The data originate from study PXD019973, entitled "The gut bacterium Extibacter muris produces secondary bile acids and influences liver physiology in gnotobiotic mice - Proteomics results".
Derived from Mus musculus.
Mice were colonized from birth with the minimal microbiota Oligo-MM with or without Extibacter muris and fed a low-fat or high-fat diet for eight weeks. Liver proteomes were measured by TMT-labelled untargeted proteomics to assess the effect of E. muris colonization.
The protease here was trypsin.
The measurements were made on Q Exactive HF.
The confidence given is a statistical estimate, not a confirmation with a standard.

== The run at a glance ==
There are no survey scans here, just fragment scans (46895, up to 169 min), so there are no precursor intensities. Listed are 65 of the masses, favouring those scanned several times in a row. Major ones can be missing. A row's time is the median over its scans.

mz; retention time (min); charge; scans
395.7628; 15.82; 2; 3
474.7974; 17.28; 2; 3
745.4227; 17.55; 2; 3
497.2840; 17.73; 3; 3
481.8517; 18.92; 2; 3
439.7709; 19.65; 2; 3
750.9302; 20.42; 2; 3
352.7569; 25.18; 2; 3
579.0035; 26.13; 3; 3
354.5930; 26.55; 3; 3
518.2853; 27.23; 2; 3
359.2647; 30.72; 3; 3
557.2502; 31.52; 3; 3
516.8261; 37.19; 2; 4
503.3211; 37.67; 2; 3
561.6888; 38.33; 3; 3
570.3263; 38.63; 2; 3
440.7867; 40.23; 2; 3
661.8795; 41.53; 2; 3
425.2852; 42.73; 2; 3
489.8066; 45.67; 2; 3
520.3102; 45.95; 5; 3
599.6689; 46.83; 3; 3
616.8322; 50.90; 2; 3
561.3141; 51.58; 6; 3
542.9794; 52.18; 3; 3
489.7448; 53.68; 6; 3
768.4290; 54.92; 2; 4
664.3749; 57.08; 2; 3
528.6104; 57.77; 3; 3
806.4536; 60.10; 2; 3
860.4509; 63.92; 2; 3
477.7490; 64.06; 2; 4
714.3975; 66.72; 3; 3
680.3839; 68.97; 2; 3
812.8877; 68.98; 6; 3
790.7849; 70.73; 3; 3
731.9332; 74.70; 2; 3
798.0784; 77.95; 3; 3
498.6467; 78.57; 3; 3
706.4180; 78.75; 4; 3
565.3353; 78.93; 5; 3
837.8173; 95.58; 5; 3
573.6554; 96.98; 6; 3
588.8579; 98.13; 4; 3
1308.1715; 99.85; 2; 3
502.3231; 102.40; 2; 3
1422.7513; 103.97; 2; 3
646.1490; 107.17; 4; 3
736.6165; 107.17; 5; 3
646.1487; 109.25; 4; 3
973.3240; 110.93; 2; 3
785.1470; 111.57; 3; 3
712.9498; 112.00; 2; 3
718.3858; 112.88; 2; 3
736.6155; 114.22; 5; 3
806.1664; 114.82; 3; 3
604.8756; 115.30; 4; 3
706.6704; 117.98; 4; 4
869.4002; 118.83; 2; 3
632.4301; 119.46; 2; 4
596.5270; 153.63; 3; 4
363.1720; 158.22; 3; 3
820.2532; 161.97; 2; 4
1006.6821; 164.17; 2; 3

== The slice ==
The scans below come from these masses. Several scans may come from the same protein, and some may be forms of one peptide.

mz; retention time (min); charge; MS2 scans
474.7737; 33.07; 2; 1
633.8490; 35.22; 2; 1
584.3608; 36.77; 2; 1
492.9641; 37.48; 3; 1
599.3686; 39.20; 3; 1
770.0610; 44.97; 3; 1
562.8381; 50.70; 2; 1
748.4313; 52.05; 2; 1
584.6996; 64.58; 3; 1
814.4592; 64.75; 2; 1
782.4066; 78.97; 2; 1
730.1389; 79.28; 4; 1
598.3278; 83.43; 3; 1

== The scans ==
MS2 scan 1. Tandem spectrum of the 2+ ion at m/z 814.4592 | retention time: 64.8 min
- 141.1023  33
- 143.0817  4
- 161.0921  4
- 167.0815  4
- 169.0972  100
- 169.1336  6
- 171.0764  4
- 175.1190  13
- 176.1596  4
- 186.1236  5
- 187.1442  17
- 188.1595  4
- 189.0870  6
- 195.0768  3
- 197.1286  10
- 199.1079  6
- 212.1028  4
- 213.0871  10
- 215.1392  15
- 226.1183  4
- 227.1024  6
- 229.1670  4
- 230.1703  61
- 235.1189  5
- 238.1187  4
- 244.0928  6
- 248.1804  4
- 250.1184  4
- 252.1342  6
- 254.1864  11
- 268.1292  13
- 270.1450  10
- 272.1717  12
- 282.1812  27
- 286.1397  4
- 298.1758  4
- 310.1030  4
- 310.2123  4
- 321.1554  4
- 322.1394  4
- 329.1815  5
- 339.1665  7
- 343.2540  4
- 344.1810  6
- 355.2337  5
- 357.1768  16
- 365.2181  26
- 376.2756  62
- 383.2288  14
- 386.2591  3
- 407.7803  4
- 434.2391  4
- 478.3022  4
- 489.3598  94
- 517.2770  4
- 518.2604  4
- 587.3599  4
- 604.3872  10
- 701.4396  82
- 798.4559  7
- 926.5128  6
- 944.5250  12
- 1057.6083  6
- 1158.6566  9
Sequence: STPAITLENPDIK(tmt)
Estimated confidence: confident
Alternatives: none close
From: NADH-cytochrome b5 reductase 3 (Cyb5r3, Q9DCN2)
Annotation: 141.1023 int. PA-CO, 161.0921 a2, 169.0972 int. PA, 171.0764 b2-H2O, 187.1442 int. IT-CO, 189.0870 b2, 197.1286 int. IT-H2O, 199.1079 int. TP, 212.1028 int. NP, 213.0871 int. PD, 215.1392 int. IT, 230.1703 cleaved tag, 244.0928 int. EN, 252.1342 int. TPA-H2O, 268.1292 b3-H2O, 270.1450 int. TPA, 282.1812 int. PAI, 286.1397 b3, 329.1815 a4, 339.1665 b4-H2O, 344.1810 int. TLE, 357.1768 b4, 376.2756 y1, 383.2288 int. TPAI, 489.3598 y2, 587.3599 y3-NH3, 604.3872 y3, 701.4396 y4, 798.4559 y5-NH3, 926.5128 y6-H2O, 944.5250 y6, 1057.6083 y7, 1158.6566 y8

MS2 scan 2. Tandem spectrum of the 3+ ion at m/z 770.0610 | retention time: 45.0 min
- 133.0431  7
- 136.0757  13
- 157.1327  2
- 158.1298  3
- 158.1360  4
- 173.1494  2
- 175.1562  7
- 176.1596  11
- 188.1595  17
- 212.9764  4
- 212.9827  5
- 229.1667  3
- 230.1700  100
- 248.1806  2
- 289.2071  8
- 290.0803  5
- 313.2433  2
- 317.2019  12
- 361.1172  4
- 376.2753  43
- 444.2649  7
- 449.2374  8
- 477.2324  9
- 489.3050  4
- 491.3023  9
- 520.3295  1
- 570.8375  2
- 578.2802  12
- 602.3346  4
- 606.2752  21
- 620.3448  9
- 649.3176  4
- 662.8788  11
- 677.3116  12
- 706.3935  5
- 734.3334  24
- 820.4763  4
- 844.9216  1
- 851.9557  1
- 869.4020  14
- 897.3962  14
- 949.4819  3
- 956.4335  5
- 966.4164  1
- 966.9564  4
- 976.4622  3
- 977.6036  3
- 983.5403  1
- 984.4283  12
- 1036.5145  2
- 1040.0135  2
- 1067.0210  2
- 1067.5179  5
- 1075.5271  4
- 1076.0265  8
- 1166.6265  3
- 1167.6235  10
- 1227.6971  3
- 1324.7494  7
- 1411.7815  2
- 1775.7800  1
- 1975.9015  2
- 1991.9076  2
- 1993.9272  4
Sequence: (tmt)-SC(cam)EAGYSPSYK(tmt)EDK(tmt)
Estimated confidence: confident
Alternatives: none close
From: Cathepsin B (Ctsb, P10605)
Annotation: 133.0431 imm C(cam), 136.0757 imm Y, 230.1700 cleaved tag, 289.2071 a1, 290.0803 int. C(cam)E, 317.2019 b1, 361.1172 int. C(cam)EA, 376.2753 y1, 449.2374 a2, 477.2324 b2, 489.3050 y4(2+), 491.3023 y2, 570.8375 y5(2+), 578.2802 a3, 602.3346 y3-H2O, 606.2752 b3, 620.3448 y3, 649.3176 a4, 662.8788 y7(2+), 677.3116 b4, 706.3935 y8(2+), 734.3334 b5, 844.9216 b11(2+), 851.9557 y11(2+), 869.4020 a6, 897.3962 b6, 949.4819 int. PSYK(tmt)ED, 956.4335 a7, 966.4164 b7-H2O, 966.9564 b13(2+), 977.6036 y4, 984.4283 b7, 1227.6971 y6, 1324.7494 y7, 1411.7815 y8

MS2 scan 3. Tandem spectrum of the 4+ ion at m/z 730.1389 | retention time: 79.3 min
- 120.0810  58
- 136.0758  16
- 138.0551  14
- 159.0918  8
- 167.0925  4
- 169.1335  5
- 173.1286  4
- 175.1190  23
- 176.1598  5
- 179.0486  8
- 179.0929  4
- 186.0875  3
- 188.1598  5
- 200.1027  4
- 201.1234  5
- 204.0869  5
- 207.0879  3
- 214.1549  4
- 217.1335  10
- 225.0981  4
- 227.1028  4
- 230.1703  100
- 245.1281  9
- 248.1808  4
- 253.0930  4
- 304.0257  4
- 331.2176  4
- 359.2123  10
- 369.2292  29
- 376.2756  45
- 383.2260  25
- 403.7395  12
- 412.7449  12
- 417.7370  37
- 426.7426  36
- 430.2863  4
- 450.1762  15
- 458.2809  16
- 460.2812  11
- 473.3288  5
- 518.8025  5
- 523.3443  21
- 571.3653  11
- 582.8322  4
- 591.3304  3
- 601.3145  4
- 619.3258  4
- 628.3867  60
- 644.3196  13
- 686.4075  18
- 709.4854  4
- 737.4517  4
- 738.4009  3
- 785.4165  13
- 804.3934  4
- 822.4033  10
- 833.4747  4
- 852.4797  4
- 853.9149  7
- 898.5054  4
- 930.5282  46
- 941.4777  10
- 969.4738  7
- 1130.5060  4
Sequence: (tmt)-EVLGHSIAQLNTENDHPFYFK(tmt)
Estimated confidence: confident
Alternatives: none close
From: Kininogen 2 (Kng2, A0A338P699)
Annotation: 120.0810 imm F, 136.0758 imm Y, 173.1286 int. SI-CO, 200.1027 int. AQ, 201.1234 int. SI, 207.0879 int. HS-H2O, 217.1335 int. PF-CO, 225.0981 int. HS, 230.1703 cleaved tag, 245.1281 int. PF, 253.0930 int. DH, 331.2176 a1, 359.2123 b1, 376.2756 y1, 383.2260 b5(2+), 417.7370 b6-H2O(2+), 426.7426 b6(2+), 430.2863 a2, 458.2809 b2, 518.8025 b8(2+), 523.3443 y2, 571.3653 b3, 582.8322 b9(2+), 628.3867 b4, 686.4075 y3, 738.4009 b12-NH3(2+), 833.4747 y4, 852.4797 b6, 930.5282 y5, 941.4777 y13(2+)

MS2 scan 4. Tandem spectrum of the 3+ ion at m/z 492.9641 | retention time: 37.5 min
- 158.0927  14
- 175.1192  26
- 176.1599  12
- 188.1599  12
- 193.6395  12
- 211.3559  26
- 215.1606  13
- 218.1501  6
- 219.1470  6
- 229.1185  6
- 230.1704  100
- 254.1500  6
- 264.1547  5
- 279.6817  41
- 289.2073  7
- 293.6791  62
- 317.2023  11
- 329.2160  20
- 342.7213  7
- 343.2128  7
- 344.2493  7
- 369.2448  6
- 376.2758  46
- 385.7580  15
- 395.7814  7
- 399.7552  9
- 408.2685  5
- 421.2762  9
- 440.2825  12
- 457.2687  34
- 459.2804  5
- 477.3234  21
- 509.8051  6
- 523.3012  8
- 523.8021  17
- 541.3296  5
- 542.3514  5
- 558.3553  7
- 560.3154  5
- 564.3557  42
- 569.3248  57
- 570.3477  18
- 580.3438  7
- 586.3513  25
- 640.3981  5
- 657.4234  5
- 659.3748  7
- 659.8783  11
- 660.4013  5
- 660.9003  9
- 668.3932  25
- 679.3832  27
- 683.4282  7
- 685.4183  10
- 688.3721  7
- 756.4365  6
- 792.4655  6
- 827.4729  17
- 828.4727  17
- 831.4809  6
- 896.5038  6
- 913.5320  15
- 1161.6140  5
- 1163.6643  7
Sequence: (tmt)-RAEVLDSTK(tmt)
Estimated confidence: confident
Alternatives: none close
From: Cytochrome b-c1 complex subunit Rieske, mitochondrial (Uqcrfs1, Q9CR68)
Annotation: 193.6395 b1(2+), 229.1185 int. EV, 230.1704 cleaved tag, 293.6791 b3(2+), 343.2128 b4(2+), 376.2758 y1, 399.7552 b5(2+), 440.2825 b2-NH3, 457.2687 b6(2+), 477.3234 y2, 558.3553 a3, 564.3557 y3, 569.3248 b3-NH3, 586.3513 b3, 657.4234 a4, 668.3932 b4-NH3, 679.3832 y4, 685.4183 b4, 792.4655 y5, 896.5038 b6-NH3, 913.5320 b6

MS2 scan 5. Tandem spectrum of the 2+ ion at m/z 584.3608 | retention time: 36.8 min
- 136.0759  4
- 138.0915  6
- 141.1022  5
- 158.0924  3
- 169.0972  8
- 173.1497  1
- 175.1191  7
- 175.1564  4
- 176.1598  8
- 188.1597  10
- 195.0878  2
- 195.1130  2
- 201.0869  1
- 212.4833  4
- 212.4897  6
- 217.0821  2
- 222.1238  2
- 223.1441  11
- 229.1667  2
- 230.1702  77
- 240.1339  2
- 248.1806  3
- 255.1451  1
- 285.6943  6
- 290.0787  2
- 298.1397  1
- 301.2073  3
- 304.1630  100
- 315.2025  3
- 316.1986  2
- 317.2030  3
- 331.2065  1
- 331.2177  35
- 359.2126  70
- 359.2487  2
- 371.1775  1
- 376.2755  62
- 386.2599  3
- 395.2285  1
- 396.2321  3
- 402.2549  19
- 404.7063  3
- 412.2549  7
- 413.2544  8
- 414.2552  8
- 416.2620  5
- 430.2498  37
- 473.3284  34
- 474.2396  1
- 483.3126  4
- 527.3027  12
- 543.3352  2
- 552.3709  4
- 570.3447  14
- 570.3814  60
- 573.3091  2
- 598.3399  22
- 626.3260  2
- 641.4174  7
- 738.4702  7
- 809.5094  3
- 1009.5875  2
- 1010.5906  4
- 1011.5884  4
Sequence: (tmt)-EAPAPPK(tmt)
Estimated confidence: confident
Alternatives: none close
From: Large ribosomal subunit protein uL23 (Rpl23a, P62751)
Annotation: 141.1022 int. AP-CO, 169.0972 int. AP, 195.1130 int. PP, 230.1702 cleaved tag, 240.1339 int. APA, 331.2177 a1, 359.2126 b1, 359.2487 y1-NH3, 376.2755 y1, 402.2549 a2, 430.2498 b2, 473.3284 y2, 527.3027 b3, 552.3709 y3-H2O, 570.3447 a4, 570.3814 y3, 598.3399 b4, 641.4174 y4, 738.4702 y5, 809.5094 y6

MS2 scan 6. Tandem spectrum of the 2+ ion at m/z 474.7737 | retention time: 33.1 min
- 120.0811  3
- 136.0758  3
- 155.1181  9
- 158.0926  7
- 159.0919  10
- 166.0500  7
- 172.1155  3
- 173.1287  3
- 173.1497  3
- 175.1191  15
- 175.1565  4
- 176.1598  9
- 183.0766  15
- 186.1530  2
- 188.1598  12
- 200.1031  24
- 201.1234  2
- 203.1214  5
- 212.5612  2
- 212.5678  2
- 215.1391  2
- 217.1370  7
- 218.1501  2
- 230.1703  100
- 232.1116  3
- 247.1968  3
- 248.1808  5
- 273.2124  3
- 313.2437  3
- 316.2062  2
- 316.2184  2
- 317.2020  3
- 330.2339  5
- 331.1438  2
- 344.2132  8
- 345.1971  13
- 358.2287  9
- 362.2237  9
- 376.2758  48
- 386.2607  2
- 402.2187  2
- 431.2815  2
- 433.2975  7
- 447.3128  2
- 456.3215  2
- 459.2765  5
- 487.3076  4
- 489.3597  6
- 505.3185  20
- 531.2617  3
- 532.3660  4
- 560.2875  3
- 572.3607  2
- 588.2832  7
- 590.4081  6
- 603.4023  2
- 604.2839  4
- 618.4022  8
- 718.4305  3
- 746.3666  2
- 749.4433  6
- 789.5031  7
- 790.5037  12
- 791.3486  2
Sequence: not identified

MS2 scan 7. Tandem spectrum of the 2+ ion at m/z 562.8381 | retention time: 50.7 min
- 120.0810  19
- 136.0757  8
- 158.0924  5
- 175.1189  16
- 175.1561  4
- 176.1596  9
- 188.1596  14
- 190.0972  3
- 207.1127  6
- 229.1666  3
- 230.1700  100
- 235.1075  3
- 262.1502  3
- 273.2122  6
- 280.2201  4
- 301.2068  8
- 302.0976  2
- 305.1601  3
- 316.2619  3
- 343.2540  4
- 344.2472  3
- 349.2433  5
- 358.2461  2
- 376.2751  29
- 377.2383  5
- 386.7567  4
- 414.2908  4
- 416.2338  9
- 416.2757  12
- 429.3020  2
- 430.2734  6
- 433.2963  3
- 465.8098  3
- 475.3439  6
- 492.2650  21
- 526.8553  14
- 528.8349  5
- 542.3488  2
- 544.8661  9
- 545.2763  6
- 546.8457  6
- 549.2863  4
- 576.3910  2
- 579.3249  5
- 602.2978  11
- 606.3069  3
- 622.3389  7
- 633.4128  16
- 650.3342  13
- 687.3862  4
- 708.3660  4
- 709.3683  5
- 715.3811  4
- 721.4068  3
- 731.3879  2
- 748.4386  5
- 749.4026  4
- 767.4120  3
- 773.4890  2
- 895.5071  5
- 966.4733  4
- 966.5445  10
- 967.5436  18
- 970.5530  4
Sequence: unknown
Several fragments fit a peptide of similar m/z: (tmt)-ADEGISFR (2+), giving 175.1189 y1, 416.2338 b2, 545.2763 b3, 579.3249 y5, 602.2978 b4, 708.3660 y6, 715.3811 b5

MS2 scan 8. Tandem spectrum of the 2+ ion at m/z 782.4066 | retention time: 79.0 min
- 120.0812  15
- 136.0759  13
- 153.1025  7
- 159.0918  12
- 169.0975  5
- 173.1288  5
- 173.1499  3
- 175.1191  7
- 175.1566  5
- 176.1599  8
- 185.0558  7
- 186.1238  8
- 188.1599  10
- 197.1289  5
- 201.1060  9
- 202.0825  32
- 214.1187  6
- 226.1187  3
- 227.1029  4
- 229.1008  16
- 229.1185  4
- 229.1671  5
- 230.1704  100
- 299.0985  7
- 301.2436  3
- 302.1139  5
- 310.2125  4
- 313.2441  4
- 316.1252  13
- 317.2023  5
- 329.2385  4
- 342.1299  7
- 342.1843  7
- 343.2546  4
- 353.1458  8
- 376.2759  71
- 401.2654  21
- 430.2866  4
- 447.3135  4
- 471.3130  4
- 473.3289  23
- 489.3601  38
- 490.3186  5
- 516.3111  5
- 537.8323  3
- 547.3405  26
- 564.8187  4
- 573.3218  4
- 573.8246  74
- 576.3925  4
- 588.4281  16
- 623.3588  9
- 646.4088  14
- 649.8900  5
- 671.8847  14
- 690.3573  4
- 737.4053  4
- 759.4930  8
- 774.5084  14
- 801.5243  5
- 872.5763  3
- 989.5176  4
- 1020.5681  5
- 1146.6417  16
Sequence: SNNVEMDWVLK(tmt)
Estimated confidence: confident
Alternatives: none close
From: Heterogeneous nuclear ribonucleoprotein H (Hnrnph1, O35737)
Annotation: 159.0918 imm W, 185.0558 b2-NH3, 202.0825 b2, 230.1704 cleaved tag, 299.0985 b3-NH3, 316.1252 b3, 376.2759 y1, 489.3601 y2, 588.4281 y3, 774.5084 y4, 1020.5681 y6

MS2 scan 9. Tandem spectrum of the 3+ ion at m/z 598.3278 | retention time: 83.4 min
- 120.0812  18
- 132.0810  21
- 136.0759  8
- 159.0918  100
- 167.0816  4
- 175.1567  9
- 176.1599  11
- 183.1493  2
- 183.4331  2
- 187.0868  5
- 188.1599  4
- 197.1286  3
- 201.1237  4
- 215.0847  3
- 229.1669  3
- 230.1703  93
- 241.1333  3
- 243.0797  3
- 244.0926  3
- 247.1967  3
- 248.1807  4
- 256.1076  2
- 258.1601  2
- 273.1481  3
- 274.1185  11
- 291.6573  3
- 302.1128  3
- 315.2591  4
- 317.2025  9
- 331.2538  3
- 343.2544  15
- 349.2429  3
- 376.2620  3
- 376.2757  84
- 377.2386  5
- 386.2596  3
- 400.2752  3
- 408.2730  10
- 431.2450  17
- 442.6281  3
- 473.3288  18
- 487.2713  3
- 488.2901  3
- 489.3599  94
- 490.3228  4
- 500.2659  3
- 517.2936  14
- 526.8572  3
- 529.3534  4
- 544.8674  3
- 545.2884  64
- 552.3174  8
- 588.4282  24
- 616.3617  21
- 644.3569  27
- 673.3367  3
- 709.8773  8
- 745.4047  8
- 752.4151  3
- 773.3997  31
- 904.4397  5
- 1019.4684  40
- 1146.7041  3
Against scan 8, this peptide measures about 229.16 Da heavier. The peaks in common include that scan's y1, y2 and y3. Moved by the same mass: scan 8's b2 to 431.2450, b3 to 545.2884.
Sequence: (tmt)-SNNVEMDWVLK(tmt)
Estimated confidence: confident
Alternatives: none close
From: Heterogeneous nuclear ribonucleoprotein H (Hnrnph1, O35737)
Annotation: 159.0918 imm W, 230.1703 cleaved tag, 274.1185 int. DW-CO, 302.1128 int. DW, 317.2025 b1, 376.2757 y1, 431.2450 b2, 489.3599 y2, 517.2936 a3, 545.2884 b3, 588.4282 y3, 616.3617 a4, 644.3569 b4, 745.4047 a5, 773.3997 b5, 904.4397 b6, 1019.4684 b7

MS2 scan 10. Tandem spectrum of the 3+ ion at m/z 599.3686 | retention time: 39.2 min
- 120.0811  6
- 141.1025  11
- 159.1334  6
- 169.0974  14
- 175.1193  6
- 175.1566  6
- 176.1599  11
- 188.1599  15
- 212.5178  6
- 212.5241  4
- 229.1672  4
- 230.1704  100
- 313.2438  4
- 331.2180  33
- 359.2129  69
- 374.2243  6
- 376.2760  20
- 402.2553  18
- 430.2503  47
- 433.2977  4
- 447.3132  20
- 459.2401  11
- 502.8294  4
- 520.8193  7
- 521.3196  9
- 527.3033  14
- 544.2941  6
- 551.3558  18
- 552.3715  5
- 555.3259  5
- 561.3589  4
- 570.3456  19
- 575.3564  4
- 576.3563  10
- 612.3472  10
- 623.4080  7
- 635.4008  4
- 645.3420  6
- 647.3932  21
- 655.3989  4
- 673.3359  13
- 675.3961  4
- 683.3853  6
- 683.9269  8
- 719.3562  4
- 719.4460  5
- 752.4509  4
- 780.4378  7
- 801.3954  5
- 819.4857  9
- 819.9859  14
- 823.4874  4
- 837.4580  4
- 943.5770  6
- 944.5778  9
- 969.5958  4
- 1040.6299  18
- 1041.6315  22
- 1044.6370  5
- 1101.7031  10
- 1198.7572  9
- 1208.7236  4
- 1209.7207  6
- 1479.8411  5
Against scan 5, the neutral mass is about 628.38 Da heavier. Shared peaks include that scan's b1, b2, b3 and y1. Moved by the same mass: scan 5's y2 to 1101.7031 (y6 here), y3 to 1198.7572 (y7 here).
Sequence: (tmt)-EAPAPPK(tmt)AEAK(tmt)
Estimated confidence: confident
Alternatives: none close
From: Large ribosomal subunit protein uL23 (Rpl23a, P62751)
Annotation: 141.1025 int. AP-CO, 169.0974 int. AP, 230.1704 cleaved tag, 331.2180 a1, 359.2129 b1, 376.2760 y1, 402.2553 a2, 430.2503 b2, 447.3132 y2, 502.8294 y5(2+), 527.3033 b3, 551.3558 y6(2+), 552.3715 int. PPK(tmt), 575.3564 b7(2+), 576.3563 y3, 623.4080 int. APPK(tmt), 635.4008 y8(2+), 647.3932 y4, 655.3989 int. PK(tmt)AE, 675.3961 b9(2+), 683.9269 y9(2+), 719.4460 y10(2+), 752.4509 int. PPK(tmt)AE, 823.4874 int. PPK(tmt)AEA, 1101.7031 y6, 1198.7572 y7

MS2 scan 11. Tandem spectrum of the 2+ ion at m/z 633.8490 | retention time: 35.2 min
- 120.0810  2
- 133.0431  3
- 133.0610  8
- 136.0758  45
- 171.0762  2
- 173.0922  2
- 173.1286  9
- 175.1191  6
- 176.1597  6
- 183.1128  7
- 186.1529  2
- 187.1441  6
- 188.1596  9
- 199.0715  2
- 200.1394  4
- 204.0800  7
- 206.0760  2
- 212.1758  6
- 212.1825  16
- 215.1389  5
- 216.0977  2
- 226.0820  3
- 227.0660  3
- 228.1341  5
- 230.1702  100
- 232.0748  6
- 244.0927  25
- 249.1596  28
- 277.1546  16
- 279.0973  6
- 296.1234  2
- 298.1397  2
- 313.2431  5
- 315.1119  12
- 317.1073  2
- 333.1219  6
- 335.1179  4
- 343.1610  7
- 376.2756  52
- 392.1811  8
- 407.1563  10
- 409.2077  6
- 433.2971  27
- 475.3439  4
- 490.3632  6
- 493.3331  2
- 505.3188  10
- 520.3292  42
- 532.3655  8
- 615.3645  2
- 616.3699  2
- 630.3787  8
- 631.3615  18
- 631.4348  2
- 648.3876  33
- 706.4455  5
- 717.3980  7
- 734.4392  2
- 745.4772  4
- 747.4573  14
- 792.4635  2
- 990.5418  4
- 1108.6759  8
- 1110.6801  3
Sequence: IYDQVQSGK(tmt)
Estimated confidence: confident
Alternatives: none close
From: Peroxisomal acyl-coenzyme A oxidase 1 (Acox1, Q9R0H0)
Annotation: 136.0758 imm Y, 200.1394 int. QV-CO, 216.0977 int. QS, 228.1341 int. QV, 230.1702 cleaved tag, 244.0927 int. DQ, 249.1596 a2, 277.1546 b2, 279.0973 int. YD, 343.1610 int. DQV, 376.2756 y1, 392.1811 b3, 407.1563 int. YDQ, 433.2971 y2, 520.3292 y3, 630.3787 y4-H2O, 631.3615 y4-NH3, 648.3876 y4, 747.4573 y5, 990.5418 y7

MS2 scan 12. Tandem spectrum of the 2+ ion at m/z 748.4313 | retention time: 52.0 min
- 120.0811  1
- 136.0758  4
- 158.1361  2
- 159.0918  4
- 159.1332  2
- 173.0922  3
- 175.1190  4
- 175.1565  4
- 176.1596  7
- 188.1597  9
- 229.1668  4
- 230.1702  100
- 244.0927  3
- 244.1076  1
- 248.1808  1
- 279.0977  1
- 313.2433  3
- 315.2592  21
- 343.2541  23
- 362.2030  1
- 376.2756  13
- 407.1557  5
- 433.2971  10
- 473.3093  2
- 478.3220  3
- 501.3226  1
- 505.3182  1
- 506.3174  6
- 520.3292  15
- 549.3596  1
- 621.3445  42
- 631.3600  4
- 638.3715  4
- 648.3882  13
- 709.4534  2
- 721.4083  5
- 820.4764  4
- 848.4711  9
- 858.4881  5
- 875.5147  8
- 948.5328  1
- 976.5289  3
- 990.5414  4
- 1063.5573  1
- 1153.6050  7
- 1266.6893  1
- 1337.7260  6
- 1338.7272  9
Compared with scan 11, this peptide measures about 229.16 Da heavier. Shared peaks include scan 11's y1, y2, y3, y4 and y7. Shifted by that mass: that scan's b2 to 506.3174, b3 to 621.3445.
Sequence: (tmt)-IYDQVQSGK(tmt)
Estimated confidence: confident
Alternatives: none close
From: Peroxisomal acyl-coenzyme A oxidase 1 (Acox1, Q9R0H0)
Annotation: 136.0758 imm Y, 230.1702 cleaved tag, 244.0927 int. DQ, 279.0977 int. YD, 315.2592 a1, 343.2541 b1, 376.2756 y1, 407.1557 int. YDQ, 433.2971 y2, 478.3220 a2, 506.3174 b2, 520.3292 y3, 621.3445 b3, 631.3600 y4-NH3, 648.3882 y4, 820.4764 a5, 848.4711 b5, 858.4881 y6-NH3, 875.5147 y6, 948.5328 a6, 976.5289 b6, 990.5414 y7, 1063.5573 b7, 1153.6050 y8

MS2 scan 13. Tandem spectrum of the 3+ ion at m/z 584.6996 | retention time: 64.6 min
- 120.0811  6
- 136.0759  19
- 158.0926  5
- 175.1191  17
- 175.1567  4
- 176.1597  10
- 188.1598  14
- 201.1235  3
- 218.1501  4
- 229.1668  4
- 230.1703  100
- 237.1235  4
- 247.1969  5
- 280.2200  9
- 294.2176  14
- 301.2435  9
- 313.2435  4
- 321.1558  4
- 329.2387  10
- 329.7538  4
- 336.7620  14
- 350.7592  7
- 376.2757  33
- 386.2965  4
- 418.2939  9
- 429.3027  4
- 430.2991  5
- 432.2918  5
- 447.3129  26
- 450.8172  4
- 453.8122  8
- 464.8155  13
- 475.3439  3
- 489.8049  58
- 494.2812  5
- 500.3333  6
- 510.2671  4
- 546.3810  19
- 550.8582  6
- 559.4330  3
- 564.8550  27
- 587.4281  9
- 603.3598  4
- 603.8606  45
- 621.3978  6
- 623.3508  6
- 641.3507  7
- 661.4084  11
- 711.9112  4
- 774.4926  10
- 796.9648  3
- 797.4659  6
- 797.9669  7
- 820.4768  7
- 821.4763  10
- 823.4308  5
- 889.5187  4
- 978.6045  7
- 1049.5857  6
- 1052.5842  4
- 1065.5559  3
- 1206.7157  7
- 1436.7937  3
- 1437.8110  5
Sequence: (tmt)-K(tmt)LYDIDVAK(tmt)
Estimated confidence: confident
Alternatives: none close
From: Large ribosomal subunit protein uL23 (Rpl23a, P62751)
Annotation: 136.0759 imm Y, 230.1703 cleaved tag, 294.2176 b1(2+), 350.7592 b2(2+), 376.2757 y1, 429.3027 y2-H2O, 432.2918 b3(2+), 447.3129 y2, 489.8049 b4(2+), 546.3810 y3, 559.4330 a1, 587.4281 b1, 603.8606 b6(2+), 661.4084 y4, 774.4926 y5, 889.5187 y6, 978.6045 b4, 1052.5842 y7, 1206.7157 b6
Probable second peptide in the scan: (tmt)-VK(tmt)LEAEIATYR (3+), giving 175.1191 y1, 510.2671 y4, 623.3508 y5, 823.4308 y7, 1065.5559 y9

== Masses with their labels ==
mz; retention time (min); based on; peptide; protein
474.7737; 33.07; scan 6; no label; -
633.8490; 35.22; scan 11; IYDQVQSGK(tmt); Acox1
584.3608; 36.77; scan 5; (tmt)-EAPAPPK(tmt); Rpl23a
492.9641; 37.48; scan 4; (tmt)-RAEVLDSTK(tmt); Uqcrfs1
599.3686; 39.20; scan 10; (tmt)-EAPAPPK(tmt)AEAK(tmt); Rpl23a
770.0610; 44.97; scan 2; (tmt)-SC(cam)EAGYSPSYK(tmt)EDK(tmt); Ctsb
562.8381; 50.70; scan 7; no label; -
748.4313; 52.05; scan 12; (tmt)-IYDQVQSGK(tmt); Acox1
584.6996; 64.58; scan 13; (tmt)-K(tmt)LYDIDVAK(tmt); Rpl23a
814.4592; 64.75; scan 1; STPAITLENPDIK(tmt); Cyb5r3
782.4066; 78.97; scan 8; SNNVEMDWVLK(tmt); Hnrnph1
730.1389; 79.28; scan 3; (tmt)-EVLGHSIAQLNTENDHPFYFK(tmt); Kng2
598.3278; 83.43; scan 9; (tmt)-SNNVEMDWVLK(tmt); Hnrnph1

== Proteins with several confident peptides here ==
- Scans 5, 10 and 13: 3 peptides of Large ribosomal subunit protein uL23 (Rpl23a, P62751). These scans cover residues 8-18 and 115-123 of its 156 residues.